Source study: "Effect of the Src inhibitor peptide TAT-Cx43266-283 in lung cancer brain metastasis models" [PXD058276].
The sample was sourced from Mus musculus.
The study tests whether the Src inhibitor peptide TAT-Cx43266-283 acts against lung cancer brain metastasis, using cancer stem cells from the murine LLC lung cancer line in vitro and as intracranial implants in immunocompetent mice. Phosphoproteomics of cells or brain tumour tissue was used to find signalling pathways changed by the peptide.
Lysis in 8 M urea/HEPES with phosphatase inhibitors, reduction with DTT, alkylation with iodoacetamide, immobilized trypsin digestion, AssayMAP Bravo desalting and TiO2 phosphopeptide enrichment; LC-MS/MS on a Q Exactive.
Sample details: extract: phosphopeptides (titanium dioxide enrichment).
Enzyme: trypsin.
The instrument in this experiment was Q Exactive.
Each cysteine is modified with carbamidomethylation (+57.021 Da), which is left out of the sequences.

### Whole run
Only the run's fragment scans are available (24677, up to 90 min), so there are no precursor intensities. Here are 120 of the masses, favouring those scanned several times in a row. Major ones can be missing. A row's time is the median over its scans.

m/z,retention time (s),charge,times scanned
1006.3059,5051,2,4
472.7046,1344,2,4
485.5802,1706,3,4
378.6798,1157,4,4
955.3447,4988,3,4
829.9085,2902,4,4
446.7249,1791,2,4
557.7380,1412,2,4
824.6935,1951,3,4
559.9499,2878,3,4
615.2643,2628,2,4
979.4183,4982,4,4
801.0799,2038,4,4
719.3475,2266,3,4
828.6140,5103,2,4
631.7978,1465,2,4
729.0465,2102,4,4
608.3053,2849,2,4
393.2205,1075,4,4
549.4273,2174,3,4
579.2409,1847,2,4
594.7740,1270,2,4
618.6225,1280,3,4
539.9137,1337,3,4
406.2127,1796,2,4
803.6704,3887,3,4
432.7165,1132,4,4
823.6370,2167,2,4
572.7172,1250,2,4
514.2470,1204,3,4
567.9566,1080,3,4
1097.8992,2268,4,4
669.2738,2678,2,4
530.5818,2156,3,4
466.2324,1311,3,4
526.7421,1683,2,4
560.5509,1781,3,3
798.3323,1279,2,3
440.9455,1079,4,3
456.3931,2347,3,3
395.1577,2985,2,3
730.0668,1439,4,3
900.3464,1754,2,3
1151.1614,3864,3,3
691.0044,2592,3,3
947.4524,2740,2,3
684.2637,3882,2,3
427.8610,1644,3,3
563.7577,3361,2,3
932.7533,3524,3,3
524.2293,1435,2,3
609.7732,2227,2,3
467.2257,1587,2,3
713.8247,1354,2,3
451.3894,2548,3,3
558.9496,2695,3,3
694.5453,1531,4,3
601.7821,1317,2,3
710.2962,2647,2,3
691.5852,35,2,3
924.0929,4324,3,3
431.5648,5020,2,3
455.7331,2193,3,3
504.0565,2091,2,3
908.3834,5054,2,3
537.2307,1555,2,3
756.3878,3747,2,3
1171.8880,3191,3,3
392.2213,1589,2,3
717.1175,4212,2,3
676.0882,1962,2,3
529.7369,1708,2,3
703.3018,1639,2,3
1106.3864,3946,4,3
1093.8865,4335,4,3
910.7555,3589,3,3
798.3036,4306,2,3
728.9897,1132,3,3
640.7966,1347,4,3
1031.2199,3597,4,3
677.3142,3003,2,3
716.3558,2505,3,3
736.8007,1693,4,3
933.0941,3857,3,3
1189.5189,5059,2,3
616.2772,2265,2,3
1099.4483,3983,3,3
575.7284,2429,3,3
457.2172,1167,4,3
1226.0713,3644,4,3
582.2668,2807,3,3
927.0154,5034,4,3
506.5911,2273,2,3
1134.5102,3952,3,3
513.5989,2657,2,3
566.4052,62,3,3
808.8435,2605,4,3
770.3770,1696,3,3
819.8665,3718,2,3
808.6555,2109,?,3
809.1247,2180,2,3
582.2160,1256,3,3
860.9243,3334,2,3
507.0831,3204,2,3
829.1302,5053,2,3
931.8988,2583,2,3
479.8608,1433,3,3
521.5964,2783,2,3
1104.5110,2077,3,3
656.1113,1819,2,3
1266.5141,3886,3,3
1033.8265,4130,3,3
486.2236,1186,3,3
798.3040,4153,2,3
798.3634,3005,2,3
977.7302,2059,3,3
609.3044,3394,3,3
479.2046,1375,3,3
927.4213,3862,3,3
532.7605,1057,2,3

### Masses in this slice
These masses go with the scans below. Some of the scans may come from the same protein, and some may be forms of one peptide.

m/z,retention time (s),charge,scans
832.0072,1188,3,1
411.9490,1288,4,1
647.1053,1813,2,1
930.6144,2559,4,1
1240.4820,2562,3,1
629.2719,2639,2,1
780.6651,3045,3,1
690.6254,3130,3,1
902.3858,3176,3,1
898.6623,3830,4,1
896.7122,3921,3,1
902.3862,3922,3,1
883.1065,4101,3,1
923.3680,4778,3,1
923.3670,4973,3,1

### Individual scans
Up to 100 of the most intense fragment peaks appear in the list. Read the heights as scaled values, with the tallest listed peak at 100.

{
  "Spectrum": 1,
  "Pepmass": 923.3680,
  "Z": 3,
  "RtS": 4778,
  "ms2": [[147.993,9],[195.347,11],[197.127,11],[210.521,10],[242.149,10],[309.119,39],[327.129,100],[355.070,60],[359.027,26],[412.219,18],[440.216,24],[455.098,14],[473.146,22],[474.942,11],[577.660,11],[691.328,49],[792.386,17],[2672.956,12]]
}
Peak assignments: QI internal = 242.15, b3-H2O = 309.12, b3 = 327.13, a4 = 412.22, b4 = 440.22, y7 = 691.33, y8 = 792.39
Proposed sequence: [Gln->pyro-Glu]-QSQIQVFEDGADTT[Phospho]S[Phospho]PETPDSSASK - 0.30; [Gln->pyro-Glu]-QSQIQVFEDGADT[Phospho]TS[Phospho]PETPDSSASK - 0.15; [Gln->pyro-Glu]-QSQIQVFEDGADTTS[Phospho]PET[Phospho]PDSSASK - 0.10
Source protein: Dynactin subunit 1 (Dctn1, O08788), if the peptide is right

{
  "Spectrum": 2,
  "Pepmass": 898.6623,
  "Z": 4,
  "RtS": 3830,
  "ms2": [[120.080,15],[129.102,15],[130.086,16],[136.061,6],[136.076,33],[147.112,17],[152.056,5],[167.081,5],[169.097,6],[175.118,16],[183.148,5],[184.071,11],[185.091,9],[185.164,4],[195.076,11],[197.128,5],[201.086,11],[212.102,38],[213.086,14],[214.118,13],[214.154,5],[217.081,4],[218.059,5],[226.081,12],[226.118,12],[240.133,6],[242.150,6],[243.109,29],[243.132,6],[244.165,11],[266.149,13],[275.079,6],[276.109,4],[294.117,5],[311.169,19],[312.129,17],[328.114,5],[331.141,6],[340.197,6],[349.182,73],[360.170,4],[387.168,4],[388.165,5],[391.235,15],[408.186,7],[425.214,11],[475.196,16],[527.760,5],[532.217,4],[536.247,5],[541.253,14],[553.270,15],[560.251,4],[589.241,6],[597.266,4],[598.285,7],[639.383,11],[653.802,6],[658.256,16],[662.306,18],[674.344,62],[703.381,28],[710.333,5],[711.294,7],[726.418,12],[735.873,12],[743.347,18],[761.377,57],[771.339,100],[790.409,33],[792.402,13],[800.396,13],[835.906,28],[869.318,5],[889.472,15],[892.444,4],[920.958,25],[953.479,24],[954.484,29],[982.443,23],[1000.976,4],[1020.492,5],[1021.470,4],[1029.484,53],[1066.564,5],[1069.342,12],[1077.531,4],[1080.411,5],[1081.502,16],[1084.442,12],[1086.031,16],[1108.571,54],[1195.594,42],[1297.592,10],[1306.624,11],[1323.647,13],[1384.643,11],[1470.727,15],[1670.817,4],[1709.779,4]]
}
Peak assignments: imm. F = 120.08, imm. Y = 136.08, SP-H2O internal = 167.08, y1 = 175.12, SP internal = 185.09, AE internal = 201.09, PN internal = 212.10, NV internal = 214.12, QI-CO internal = 214.15, GC internal = 218.06, QI internal = 242.15, NQ internal = 243.11, GCG internal = 275.08, b3-H2O = 294.12, PNV internal = 311.17, b3 = 312.13, IGC internal = 331.14, y3 = 349.18, IGCG internal = 388.17, PNVN internal = 425.21, b4 = 475.20, b5 = 532.22, b11-H3PO4++ = 541.25, PNVNQ internal = 553.27, b6 = 589.24, b12-H3PO4++ = 598.29, b7-H3PO4 = 658.26, b13-H3PO4++ = 662.31, y6 = 674.34, b13++ = 711.29, y13++ = 735.87, y7 = 761.38, b8-H3PO4 = 771.34, y14++ = 800.40, y15++ = 835.91, b8 = 869.32, y16++ = 892.44, y17++ = 920.96, b10-H3PO4 = 982.44, y18++ = 1000.98, y19-H2O++ = 1020.49, y19++ = 1029.48, y20-NH3++ = 1077.53, b10 = 1080.41, b11-H3PO4 = 1081.50, y20++ = 1086.03, y10 = 1108.57, y11 = 1195.59, y12-NH3 = 1306.62, y12 = 1323.65, y13 = 1470.73, y15 = 1670.82
Proposed sequence: SSHYGGS[Phospho]LPNVNQIGCGLAEFQSPLHSPLDSSR - 0.99
Source protein: CREB-regulated transcription coactivator 2 (Crtc2, Q3U182)

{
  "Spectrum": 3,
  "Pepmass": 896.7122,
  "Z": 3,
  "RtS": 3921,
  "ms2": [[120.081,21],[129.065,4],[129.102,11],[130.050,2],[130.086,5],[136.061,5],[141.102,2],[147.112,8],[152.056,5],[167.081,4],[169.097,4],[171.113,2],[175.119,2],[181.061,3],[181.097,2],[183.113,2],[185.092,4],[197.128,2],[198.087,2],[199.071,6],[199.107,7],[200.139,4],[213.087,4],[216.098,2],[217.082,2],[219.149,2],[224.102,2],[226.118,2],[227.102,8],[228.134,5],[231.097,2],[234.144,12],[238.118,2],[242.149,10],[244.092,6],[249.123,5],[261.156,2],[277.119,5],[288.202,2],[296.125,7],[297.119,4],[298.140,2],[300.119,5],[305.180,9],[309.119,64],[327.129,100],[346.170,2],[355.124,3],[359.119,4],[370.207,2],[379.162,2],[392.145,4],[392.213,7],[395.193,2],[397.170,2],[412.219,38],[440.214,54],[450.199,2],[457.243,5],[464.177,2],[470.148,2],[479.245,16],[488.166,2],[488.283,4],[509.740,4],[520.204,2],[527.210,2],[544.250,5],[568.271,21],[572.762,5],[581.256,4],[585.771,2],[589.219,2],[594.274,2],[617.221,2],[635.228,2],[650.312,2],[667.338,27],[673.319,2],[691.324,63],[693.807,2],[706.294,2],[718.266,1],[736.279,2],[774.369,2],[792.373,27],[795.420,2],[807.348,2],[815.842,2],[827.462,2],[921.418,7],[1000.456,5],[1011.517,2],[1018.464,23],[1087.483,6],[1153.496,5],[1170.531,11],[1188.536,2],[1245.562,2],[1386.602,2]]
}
Peak assignments: imm. F = 120.08, GA internal = 129.07, y1-H2O = 129.10, y1-NH3 = 130.09, y1 = 147.11, TP-CO internal = 171.11, b2-H2O = 181.06, TP-H2O internal = 181.10, PD-CO internal = 185.09, SQ-H2O internal = 198.09, b2 = 199.07, TP internal = 199.11, QV-CO internal = 200.14, PD internal = 213.09, SQ internal = 216.10, DT internal = 217.08, PE internal = 227.10, QV internal = 228.13, ET internal = 231.10, y2 = 234.14, QI internal = 242.15, DGA internal = 244.09, FE-CO internal = 249.12, FE internal = 277.12, PDS internal = 300.12, y3 = 305.18, b3-H2O = 309.12, b3 = 327.13, y7++ = 346.17, DGAD internal = 359.12, QIQ internal = 370.21, FED internal = 392.15, y4 = 392.21, a4 = 412.22, b4 = 440.21, SQIQ internal = 457.24, y5 = 479.25, IQVF internal = 488.28, y10++ = 509.74, y11-H3PO4++ = 544.25, b5 = 568.27, y6 = 594.27, b6-NH3 = 650.31, b6 = 667.34, y7-H2O = 673.32, y7 = 691.32, y8-H2O = 774.37, y8 = 792.37, y9 = 921.42, y10-H2O = 1000.46, y10 = 1018.46, y11-H3PO4 = 1087.48, y12-H3PO4 = 1188.54
Proposed sequence: [Gln->pyro-Glu]-QSQIQVFEDGADTTS[Phospho]PETPDSSASK - 0.98
Source protein: Dynactin subunit 1 (Dctn1, O08788)

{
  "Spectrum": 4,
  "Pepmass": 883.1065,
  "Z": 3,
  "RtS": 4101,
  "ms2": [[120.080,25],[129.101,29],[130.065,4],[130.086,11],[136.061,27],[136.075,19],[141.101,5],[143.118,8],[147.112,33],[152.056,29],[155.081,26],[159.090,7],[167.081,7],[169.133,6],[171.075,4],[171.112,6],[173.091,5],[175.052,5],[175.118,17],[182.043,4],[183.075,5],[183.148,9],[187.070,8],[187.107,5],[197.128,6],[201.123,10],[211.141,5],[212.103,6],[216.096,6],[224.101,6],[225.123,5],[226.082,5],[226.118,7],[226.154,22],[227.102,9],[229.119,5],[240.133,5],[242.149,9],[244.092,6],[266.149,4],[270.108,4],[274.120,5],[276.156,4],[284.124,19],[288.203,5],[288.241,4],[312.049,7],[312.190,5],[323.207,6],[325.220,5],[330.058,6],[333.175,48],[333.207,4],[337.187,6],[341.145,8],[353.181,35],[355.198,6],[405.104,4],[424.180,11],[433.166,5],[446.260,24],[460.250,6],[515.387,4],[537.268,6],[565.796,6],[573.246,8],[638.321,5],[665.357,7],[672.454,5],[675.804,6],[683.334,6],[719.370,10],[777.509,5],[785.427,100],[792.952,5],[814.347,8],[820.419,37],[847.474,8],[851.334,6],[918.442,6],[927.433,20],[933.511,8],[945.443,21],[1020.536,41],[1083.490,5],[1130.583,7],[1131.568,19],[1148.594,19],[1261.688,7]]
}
Peak assignments: y1-H2O = 129.10, y1-NH3 = 130.09, y1 = 147.11, GEG-H2O internal = 226.08, b2 = 226.15, GEG internal = 244.09, y2 = 276.16, PGE internal = 284.12, y3 = 333.18, PGEG internal = 341.15, PTPG internal = 353.18, PGSL internal = 355.20, y4 = 446.26, b12-H3PO4++ = 565.80, b5-H2O = 573.25, y6 = 719.37, b8-H2O = 814.35, y7 = 820.42, b9-H3PO4 = 847.47, b9-H2O = 927.43, y8 = 933.51, b9 = 945.44, y9 = 1020.54, b12-H3PO4 = 1130.58, y10-NH3 = 1131.57, y10 = 1148.59, y11 = 1261.69
Proposed sequence: KPS[Phospho]PTPGSLPGEGTLQSLTCLIGEK - 0.75; KPSPT[Phospho]PGSLPGEGTLQSLTCLIGEK - 0.15
Source protein: Activated CDC42 kinase 1 (Tnk2, O54967)

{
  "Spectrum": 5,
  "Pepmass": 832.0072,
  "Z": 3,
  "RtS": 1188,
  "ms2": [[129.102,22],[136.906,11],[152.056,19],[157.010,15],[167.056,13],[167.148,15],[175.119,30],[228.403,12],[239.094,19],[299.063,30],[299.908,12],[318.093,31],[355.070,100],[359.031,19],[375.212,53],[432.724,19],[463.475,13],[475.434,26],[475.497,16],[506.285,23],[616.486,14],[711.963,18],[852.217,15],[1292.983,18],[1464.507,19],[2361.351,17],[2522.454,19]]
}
Peak assignments: y1 = 175.12, b3 = 318.09, y6++ = 375.21, y7++ = 432.72, y4 = 506.29
Proposed sequence: DSDAES[Phospho]DAGKKESDDDSRPPHR - 0.35; DSDAESDAGKKES[Phospho]DDDSRPPHR - 0.25
Source protein: Microtubule cross-linking factor 3 (Mtcl3, Q6NZL0), if the peptide is right

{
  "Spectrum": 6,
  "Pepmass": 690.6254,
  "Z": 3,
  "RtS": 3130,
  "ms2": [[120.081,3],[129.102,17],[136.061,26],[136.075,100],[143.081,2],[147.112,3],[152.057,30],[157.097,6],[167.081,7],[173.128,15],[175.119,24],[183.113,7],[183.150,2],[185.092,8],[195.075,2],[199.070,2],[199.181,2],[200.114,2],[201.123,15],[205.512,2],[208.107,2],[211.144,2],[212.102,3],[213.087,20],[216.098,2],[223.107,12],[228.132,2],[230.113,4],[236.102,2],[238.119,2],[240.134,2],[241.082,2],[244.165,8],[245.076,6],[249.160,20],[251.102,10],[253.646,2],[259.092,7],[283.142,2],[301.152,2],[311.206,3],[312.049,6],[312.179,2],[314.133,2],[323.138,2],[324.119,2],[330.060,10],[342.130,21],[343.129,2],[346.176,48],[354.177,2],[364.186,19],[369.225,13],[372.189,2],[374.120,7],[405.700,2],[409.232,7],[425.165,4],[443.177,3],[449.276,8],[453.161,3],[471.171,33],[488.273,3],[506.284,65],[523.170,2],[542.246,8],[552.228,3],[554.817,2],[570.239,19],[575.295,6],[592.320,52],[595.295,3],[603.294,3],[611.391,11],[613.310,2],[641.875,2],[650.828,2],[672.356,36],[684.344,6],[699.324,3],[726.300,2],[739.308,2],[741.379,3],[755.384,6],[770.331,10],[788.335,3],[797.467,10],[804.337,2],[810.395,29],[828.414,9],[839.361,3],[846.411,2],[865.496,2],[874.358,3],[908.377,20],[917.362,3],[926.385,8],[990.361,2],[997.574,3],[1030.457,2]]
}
Peak assignments: imm. Y = 136.08, a2 = 173.13, y1 = 175.12, b2-H2O = 183.11, b2 = 201.12, y4++ = 253.65, y2 = 312.18, PDE-H2O internal = 324.12, PDE internal = 342.13, b3-H2O = 346.18, b3 = 364.19, DEE internal = 374.12, y3 = 409.23, PDEE internal = 471.17, y4-H2O = 488.27, y4 = 506.28, PDEEV internal = 570.24, y6-H3PO4 = 672.36, y6 = 770.33, y7-H3PO4 = 839.36, y8-H3PO4 = 926.39
Proposed sequence: ISYIPDEEVSS[Phospho]PS[Phospho]PPHR - 0.90; ISYIPDEEVS[Phospho]SPS[Phospho]PPHR - 0.05
Source protein: Insulin-like growth factor 2 mRNA-binding protein 2 (Igf2bp2, Q5SF07)

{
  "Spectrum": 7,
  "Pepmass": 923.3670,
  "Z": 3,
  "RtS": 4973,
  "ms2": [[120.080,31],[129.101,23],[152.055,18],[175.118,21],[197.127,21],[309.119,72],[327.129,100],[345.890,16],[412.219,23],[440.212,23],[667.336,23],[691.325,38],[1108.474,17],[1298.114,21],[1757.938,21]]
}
Peak assignments: imm. F = 120.08, y1-H2O = 129.10, b3-H2O = 309.12, b3 = 327.13, a4 = 412.22, b4 = 440.21, b6 = 667.34, y7 = 691.33
Proposed sequence: [Gln->pyro-Glu]-QSQIQVFEDGADTTS[Phospho]PET[Phospho]PDSSASK - 0.35; [Gln->pyro-Glu]-QSQIQVFEDGADTT[Phospho]S[Phospho]PETPDSSASK - 0.10; [Gln->pyro-Glu]-QSQIQVFEDGADT[Phospho]TS[Phospho]PETPDSSASK - 0.05; [Gln->pyro-Glu]-QSQIQVFEDGADTT[Phospho]SPET[Phospho]PDSSASK - 0.05
Source protein: Dynactin subunit 1 (Dctn1, O08788), if the peptide is right

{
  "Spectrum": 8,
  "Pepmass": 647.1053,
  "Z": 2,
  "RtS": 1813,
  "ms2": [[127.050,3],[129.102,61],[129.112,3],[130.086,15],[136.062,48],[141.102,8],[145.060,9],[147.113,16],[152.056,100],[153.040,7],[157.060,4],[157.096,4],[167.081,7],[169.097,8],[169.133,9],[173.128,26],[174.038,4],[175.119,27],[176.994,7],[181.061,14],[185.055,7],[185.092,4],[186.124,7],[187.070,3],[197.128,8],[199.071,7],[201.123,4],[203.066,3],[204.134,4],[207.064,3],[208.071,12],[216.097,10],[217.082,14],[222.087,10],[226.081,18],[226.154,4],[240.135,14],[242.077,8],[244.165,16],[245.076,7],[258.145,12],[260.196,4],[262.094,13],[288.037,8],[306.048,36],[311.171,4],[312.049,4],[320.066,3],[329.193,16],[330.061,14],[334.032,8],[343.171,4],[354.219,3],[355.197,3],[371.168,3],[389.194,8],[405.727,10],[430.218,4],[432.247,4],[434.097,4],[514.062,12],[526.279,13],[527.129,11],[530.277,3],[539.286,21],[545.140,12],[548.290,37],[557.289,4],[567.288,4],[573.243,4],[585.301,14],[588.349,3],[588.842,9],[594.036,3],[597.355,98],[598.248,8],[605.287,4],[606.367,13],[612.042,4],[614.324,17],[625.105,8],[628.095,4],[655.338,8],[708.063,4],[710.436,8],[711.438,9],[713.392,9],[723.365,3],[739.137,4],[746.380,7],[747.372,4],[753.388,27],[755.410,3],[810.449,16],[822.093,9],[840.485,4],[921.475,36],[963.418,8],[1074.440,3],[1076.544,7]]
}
Peak assignments: nothing assigned
Proposed sequence: unassigned

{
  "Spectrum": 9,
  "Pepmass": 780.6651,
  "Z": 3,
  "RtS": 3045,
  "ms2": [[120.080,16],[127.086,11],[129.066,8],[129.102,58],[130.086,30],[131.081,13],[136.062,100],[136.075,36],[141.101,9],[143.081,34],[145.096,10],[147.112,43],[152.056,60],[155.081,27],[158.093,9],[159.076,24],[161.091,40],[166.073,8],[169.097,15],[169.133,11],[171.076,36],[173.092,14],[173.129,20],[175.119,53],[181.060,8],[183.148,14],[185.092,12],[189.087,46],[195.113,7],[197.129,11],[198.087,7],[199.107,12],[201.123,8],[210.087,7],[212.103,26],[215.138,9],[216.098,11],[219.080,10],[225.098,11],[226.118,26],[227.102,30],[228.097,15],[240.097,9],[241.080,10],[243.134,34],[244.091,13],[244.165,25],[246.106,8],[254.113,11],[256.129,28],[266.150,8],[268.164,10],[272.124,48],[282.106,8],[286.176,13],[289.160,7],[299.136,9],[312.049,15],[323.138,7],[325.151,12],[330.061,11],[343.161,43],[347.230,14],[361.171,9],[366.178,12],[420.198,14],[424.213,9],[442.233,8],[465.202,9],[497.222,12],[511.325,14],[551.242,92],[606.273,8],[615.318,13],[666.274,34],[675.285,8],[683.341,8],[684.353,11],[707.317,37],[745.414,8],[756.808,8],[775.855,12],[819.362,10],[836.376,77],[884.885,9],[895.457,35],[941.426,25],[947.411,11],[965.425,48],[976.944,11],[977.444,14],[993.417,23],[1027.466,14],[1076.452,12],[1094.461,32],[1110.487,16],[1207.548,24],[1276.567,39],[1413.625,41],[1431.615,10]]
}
Peak assignments: TA-CO internal = 145.10, TA-H2O internal = 155.08, y1-NH3 = 158.09, a2 = 161.09, b2-H2O = 171.08, TA internal = 173.09, y1 = 175.12, b2 = 189.09, LE-CO internal = 215.14, MS internal = 219.08, SH internal = 225.10, LE internal = 243.13, TAI-H2O internal = 268.16, b3-H2O = 272.12, TAI internal = 286.18, y2 = 289.16, b4-H2O = 343.16, b4 = 361.17, y3 = 420.20, y4 = 551.24, y5 = 666.27, y12-H3PO4++ = 707.32, y13-H3PO4++ = 775.86, y7 = 836.38, y15-H3PO4++ = 884.89, y16-H3PO4++ = 941.43, y8-H2O = 947.41, y8 = 965.43, y17-H3PO4++ = 976.94, y17-H3PO4++ isotope = 977.44, y18-H3PO4++ = 1027.47, y18++ = 1076.45, y9 = 1094.46, y10 = 1207.55, y11-H3PO4 = 1276.57, y12-H3PO4 = 1413.63
Proposed sequence: TSTAIMSHHS[Phospho]LEEGLDMMNR - 0.99
Source protein: PABIR family member 2 (Pabir2, Q6NZE7)

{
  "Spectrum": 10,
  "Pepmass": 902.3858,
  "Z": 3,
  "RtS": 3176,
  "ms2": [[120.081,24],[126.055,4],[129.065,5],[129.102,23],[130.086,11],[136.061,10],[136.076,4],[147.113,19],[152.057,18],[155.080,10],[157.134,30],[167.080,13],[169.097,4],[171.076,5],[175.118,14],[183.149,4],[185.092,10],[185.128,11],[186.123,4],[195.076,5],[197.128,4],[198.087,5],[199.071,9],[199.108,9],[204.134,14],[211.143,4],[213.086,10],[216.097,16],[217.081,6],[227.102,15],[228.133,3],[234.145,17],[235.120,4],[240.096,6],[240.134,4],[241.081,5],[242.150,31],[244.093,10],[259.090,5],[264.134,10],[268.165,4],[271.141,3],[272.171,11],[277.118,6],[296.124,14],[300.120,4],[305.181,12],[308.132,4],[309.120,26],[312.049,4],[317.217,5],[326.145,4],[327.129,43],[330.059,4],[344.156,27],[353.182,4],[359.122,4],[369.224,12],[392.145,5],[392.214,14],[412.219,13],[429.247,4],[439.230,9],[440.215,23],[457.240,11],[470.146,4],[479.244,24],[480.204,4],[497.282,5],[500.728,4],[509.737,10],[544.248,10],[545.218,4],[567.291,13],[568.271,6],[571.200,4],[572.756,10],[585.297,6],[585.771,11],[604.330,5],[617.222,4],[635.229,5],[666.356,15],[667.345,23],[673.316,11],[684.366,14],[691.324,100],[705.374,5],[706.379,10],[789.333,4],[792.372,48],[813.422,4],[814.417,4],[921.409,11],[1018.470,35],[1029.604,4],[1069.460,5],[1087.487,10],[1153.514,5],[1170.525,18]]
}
Relative to scan 3, the neutral mass is about 17.02 Da heavier. Recurring here: scan 3's y3, y4, y5, y7, y8, y9, y10 and y10++. Moved by the same mass: that scan's b2 to 216.10, b3 to 344.16, b4 to 457.24, b5 to 585.30, b6 to 684.37.
Peak assignments: imm. F = 120.08, GA internal = 129.07, y1-H2O = 129.10, y1-NH3 = 130.09, y1 = 147.11, PD-CO internal = 185.09, b2-H2O = 198.09, b2-NH3 = 199.07, TP internal = 199.11, PD internal = 213.09, b2 = 216.10, DT internal = 217.08, PE internal = 227.10, QV internal = 228.13, y2 = 234.15, QI internal = 242.15, DGA internal = 244.09, FE internal = 277.12, PDS internal = 300.12, y3 = 305.18, b3-H2O = 326.15, b3-NH3 = 327.13, b3 = 344.16, FED internal = 392.15, y4 = 392.21, a4 = 429.25, b4-H2O = 439.23, b4-NH3 = 440.22, b4 = 457.24, y5 = 479.24, y10-H2O++ = 500.73, y10++ = 509.74, y11-H3PO4++ = 544.25, PDSSAS internal = 545.22, b5-H2O = 567.29, b5-NH3 = 568.27, b5 = 585.30, b6-H2O = 666.36, b6-NH3 = 667.35, y7-H2O = 673.32, b6 = 684.37, y7 = 691.32, y8 = 792.37, b7-H2O = 813.42, y9 = 921.41, y10 = 1018.47, y11-H3PO4 = 1087.49
Proposed sequence: QSQIQVFEDGADTTS[Phospho]PETPDSSASK - 0.95
Source protein: Dynactin subunit 1 (Dctn1, O08788)

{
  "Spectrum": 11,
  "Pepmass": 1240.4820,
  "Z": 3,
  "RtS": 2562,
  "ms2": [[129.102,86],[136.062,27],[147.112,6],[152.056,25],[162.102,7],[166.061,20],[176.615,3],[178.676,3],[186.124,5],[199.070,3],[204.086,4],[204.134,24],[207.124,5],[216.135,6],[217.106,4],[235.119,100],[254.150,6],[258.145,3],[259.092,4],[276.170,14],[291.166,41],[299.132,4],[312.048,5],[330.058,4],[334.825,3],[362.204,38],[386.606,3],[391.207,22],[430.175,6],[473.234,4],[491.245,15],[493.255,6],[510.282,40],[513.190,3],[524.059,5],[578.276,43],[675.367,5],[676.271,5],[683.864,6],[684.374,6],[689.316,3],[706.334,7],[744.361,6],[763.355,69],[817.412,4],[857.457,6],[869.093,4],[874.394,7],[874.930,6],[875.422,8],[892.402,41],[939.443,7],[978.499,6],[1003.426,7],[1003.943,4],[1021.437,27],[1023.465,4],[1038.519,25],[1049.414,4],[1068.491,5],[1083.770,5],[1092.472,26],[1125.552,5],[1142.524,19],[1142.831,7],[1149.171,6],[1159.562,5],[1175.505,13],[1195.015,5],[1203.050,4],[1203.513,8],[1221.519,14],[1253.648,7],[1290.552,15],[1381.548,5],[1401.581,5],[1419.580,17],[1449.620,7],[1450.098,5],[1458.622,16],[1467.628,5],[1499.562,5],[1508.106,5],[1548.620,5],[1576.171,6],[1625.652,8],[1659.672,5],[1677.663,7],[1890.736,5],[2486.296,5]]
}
Peak assignments: y1-H2O = 129.10, y1 = 147.11, y2-H2O = 186.12, y2 = 204.13, PH-CO internal = 207.12, SK internal = 216.14, PH internal = 235.12, EE internal = 259.09, b2 = 276.17, y3 = 291.17, PSN internal = 299.13, y4 = 362.20, PSNM internal = 430.18, y5-H2O = 473.23, y5 = 491.25, b4-NH3 = 493.26, b4 = 510.28, y6 = 578.28, b12++ = 683.86, y7-NH3 = 689.32, y7 = 706.33, y8 = 763.36, y9-H2O = 874.39, y9 = 892.40, b8 = 939.44, y10-H2O = 1003.43, y10 = 1021.44, b9 = 1038.52, y11 = 1092.47, b10 = 1125.55, y12-H2O = 1203.51, y12 = 1221.52, b11 = 1253.65, y13-H3PO4 = 1290.55, y14-H3PO4 = 1419.58, y14-H2O = 1499.56, y15-H3PO4 = 1548.62, y16-H3PO4 = 1677.66
Proposed sequence: FKPHPSNMVSKLS[Phospho]S[Phospho]EDEEES[Phospho]EAEEGQSEASGK - 0.95
Source protein: Neuroguidin (Ngdn, Q9DB96)

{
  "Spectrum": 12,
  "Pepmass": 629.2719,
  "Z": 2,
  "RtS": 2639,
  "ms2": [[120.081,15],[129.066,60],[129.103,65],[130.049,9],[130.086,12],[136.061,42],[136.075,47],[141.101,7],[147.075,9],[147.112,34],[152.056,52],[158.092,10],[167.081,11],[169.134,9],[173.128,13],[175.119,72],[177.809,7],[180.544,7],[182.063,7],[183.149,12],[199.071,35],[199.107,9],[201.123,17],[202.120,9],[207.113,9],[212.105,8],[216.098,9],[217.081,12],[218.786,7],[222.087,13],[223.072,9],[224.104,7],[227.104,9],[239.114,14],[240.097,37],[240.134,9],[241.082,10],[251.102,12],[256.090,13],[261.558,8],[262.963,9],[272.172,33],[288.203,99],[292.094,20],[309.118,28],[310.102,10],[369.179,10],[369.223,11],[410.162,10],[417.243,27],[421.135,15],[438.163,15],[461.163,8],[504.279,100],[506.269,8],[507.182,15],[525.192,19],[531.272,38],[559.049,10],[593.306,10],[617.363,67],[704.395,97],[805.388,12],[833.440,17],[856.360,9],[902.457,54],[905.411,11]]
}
Peak assignments: y1-NH3 = 158.09, y1 = 175.12, b2-H2O = 240.10, b2-NH3 = 241.08, y2 = 288.20, y3 = 417.24, y4 = 504.28, y5 = 617.36, y6 = 704.40, y7 = 833.44, y8-H3PO4 = 902.46
Proposed sequence: EQS[Phospho]ESLSELR - 0.99
Source protein: Microtubule cross-linking factor 3 (Mtcl3, Q6NZL0)

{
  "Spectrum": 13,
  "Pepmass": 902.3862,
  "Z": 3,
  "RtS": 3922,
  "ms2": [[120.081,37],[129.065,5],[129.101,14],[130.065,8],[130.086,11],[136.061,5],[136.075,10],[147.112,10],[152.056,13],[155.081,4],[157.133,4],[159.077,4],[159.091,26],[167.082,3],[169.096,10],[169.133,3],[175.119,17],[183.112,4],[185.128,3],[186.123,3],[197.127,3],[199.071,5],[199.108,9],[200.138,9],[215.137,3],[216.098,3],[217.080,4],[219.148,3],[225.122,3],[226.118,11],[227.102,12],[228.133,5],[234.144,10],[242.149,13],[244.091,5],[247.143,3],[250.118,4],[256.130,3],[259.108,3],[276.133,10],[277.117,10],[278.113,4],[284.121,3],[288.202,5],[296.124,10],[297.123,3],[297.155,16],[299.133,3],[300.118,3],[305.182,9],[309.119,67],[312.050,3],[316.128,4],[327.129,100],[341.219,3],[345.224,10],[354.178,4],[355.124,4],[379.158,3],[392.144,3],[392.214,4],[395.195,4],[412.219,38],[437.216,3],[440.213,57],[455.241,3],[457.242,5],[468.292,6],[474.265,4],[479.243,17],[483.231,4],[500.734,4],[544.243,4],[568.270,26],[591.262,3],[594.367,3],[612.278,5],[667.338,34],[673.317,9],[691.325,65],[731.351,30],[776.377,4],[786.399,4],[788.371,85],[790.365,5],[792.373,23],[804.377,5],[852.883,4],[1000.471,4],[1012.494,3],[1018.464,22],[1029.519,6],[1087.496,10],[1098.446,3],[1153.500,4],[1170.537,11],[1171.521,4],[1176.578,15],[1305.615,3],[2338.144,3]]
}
Same precursor as scan 10, but 12 min later. Shared peaks include scan 10's y1, y2, y3, y4, y5, y7, y8 and y10.
Peak assignments: imm. F = 120.08, GA internal = 129.07, y1-H2O = 129.10, y1-NH3 = 130.09, y1 = 147.11, SA internal = 159.08, b2-NH3 = 199.07, TP internal = 199.11, QV-CO internal = 200.14, b2 = 216.10, DT internal = 217.08, VF-CO internal = 219.15, PE internal = 227.10, QV internal = 228.13, y2 = 234.14, QI internal = 242.15, DGA internal = 244.09, VF internal = 247.14, FE-H2O internal = 259.11, FE internal = 277.12, PDS internal = 300.12, y3 = 305.18, b3-NH3 = 327.13, IQV internal = 341.22, FED internal = 392.14, y4 = 392.21, b4-NH3 = 440.21, b4 = 457.24, y5 = 479.24, y10-H2O++ = 500.73, y11-H3PO4++ = 544.24, b5-NH3 = 568.27, b6-NH3 = 667.34, y7-H2O = 673.32, y7 = 691.33, y8 = 792.37, y10-H2O = 1000.47, y10 = 1018.46, y11-H3PO4 = 1087.50
Proposed sequence: QSQIQVFEDGADTTS[Phospho]PETPDSSASK - 0.85
Source protein: Dynactin subunit 1 (Dctn1, O08788)

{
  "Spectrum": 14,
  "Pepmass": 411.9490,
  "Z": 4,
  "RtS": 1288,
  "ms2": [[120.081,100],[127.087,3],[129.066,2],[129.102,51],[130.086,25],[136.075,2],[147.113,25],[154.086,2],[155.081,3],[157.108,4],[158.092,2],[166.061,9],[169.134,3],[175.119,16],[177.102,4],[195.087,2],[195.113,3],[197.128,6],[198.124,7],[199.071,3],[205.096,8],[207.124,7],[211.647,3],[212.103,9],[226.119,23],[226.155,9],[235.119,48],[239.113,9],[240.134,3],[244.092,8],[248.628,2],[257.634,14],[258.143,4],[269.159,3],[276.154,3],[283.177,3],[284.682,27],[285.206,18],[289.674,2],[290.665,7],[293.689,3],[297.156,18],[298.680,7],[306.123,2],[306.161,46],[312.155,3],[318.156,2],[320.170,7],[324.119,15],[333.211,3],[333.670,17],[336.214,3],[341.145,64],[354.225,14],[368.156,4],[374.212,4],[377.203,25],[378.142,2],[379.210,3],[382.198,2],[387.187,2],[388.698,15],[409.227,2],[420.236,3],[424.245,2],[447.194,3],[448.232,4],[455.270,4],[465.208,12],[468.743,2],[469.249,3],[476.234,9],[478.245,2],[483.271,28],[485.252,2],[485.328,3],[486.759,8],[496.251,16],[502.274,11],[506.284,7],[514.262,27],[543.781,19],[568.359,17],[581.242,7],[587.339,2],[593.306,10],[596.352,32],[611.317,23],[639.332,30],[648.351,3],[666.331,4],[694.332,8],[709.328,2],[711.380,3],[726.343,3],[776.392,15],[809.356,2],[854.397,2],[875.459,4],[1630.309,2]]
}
Peak assignments: y1-H2O = 129.10, y1-NH3 = 130.09, y1 = 147.11, y4-H2O++ = 248.63, y4++ = 257.63, y2-H2O = 258.14, y2 = 276.15, b2 = 285.21, y5-H2O++ = 297.16, b5-H3PO4++ = 298.68, y5++ = 306.16, PQD internal = 341.15, b3-H3PO4 = 354.23, HTE internal = 368.16, y3 = 377.20, b6-H2O++ = 387.19, PHTE internal = 465.21, b8-H3PO4++ = 468.74, y8++ = 476.23, b4-H3PO4 = 483.27, y4-H2O = 496.25, y4 = 514.26, b4 = 581.24, y5-H2O = 593.31, b5-H3PO4 = 596.35, y5 = 611.32, a5 = 666.33, b5 = 694.33, y6-NH3 = 709.33, y6 = 726.34, y7 = 854.40
Proposed sequence: RKS[Phospho]ELPQDPHTEK - 0.99
Source protein: Serine/threonine-protein phosphatase 2A 56 kDa regulatory subunit gamma isoform (Ppp2r5c, Q60996)

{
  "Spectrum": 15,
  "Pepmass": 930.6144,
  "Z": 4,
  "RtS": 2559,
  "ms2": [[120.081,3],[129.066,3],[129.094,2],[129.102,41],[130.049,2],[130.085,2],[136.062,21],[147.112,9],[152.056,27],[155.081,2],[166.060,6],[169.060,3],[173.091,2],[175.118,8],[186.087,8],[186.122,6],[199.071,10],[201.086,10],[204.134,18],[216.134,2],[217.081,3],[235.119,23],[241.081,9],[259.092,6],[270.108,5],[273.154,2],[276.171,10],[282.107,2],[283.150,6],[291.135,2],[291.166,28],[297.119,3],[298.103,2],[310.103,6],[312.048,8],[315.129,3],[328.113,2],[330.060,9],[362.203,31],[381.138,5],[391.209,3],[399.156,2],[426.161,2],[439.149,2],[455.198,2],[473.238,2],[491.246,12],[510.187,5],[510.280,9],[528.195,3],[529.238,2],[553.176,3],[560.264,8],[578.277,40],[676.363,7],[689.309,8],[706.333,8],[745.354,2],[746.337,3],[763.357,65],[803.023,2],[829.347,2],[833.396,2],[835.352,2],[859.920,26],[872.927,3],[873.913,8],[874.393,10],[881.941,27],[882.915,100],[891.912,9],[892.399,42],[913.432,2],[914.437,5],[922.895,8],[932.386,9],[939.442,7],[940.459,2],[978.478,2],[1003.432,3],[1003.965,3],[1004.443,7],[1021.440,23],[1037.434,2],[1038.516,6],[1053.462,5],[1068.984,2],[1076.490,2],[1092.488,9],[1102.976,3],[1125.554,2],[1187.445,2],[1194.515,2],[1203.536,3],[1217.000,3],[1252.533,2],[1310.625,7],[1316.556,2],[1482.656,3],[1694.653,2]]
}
Same neutral mass as scan 11, in a different charge state and at about the same time. Recurring here: that scan's y4, y5, y6, y7, y8, y9, y10 and y11.
Peak assignments: imm. F = 120.08, y1-H2O = 129.10, y1-NH3 = 130.09, y1 = 147.11, y4-NH3++ = 173.09, GQ internal = 186.09, y2-H2O = 186.12, SE-H2O internal = 199.07, EA internal = 201.09, y2 = 204.13, SK internal = 216.13, SE internal = 217.08, PH internal = 235.12, EE-H2O internal = 241.08, EE internal = 259.09, y3-H2O = 273.15, b2 = 276.17, y3 = 291.17, EGQ-H2O internal = 297.12, EGQ internal = 315.13, y4 = 362.20, y5-H2O = 473.24, y5 = 491.25, b4 = 510.28, y6-H2O = 560.26, y6 = 578.28, b6-H2O = 676.36, y7-NH3 = 689.31, y7 = 706.33, y8-H2O = 745.35, y8-NH3 = 746.34, y8 = 763.36, y9-H2O = 874.39, y9 = 892.40, b8 = 939.44, y10-H2O = 1003.43, y10 = 1021.44, b9 = 1038.52, y11 = 1092.49, b10 = 1125.55
Proposed sequence: FKPHPSNMVSKLS[Phospho]S[Phospho]EDEEES[Phospho]EAEEGQSEASGK - 0.55; FKPHPSNMVS[Phospho]KLS[Phospho]SEDEEES[Phospho]EAEEGQSEASGK - 0.15; FKPHPSNMVS[Phospho]KLSS[Phospho]EDEEES[Phospho]EAEEGQSEASGK - 0.10; FKPHPSNMVS[Phospho]KLS[Phospho]S[Phospho]EDEEESEAEEGQSEASGK - 0.05
Source protein: Neuroguidin (Ngdn, Q9DB96)

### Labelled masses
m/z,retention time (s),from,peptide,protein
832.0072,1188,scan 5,DSDAES[Phospho]DAGKKESDDDSRPPHR (only a guess),"Mtcl3, if the peptide is right"
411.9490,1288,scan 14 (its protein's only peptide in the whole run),RKS[Phospho]ELPQDPHTEK,Ppp2r5c (rests on one peptide)
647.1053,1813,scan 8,unknown,-
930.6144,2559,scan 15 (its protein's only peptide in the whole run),FKPHPSNMVSKLS[Phospho]S[Phospho]EDEEES[Phospho]EAEEGQSEASGK (site uncertain),Ngdn (rests on one peptide)
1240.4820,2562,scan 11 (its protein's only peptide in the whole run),FKPHPSNMVSKLS[Phospho]S[Phospho]EDEEES[Phospho]EAEEGQSEASGK,Ngdn (rests on one peptide)
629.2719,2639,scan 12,EQS[Phospho]ESLSELR,Mtcl3
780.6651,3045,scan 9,TSTAIMSHHS[Phospho]LEEGLDMMNR,Pabir2
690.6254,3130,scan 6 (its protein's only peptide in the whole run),ISYIPDEEVSS[Phospho]PS[Phospho]PPHR (site uncertain),Igf2bp2 (rests on one peptide)
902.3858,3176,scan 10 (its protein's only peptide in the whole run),QSQIQVFEDGADTTS[Phospho]PETPDSSASK,Dctn1 (rests on one peptide)
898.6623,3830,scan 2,SSHYGGS[Phospho]LPNVNQIGCGLAEFQSPLHSPLDSSR,Crtc2
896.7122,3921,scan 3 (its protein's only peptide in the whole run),[Gln->pyro-Glu]-QSQIQVFEDGADTTS[Phospho]PETPDSSASK,Dctn1 (rests on one peptide)
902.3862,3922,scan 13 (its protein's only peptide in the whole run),QSQIQVFEDGADTTS[Phospho]PETPDSSASK,Dctn1 (rests on one peptide)
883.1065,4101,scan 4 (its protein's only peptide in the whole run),KPS[Phospho]PTPGSLPGEGTLQSLTCLIGEK (site uncertain),Tnk2 (rests on one peptide)
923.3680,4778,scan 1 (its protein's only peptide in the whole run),[Gln->pyro-Glu]-QSQIQVFEDGADTT[Phospho]S[Phospho]PETPDSSASK (only a guess),"Dctn1, if the peptide is right (rests on one peptide)"
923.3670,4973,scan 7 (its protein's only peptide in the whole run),[Gln->pyro-Glu]-QSQIQVFEDGADTTS[Phospho]PET[Phospho]PDSSASK (only a guess),"Dctn1, if the peptide is right (rests on one peptide)"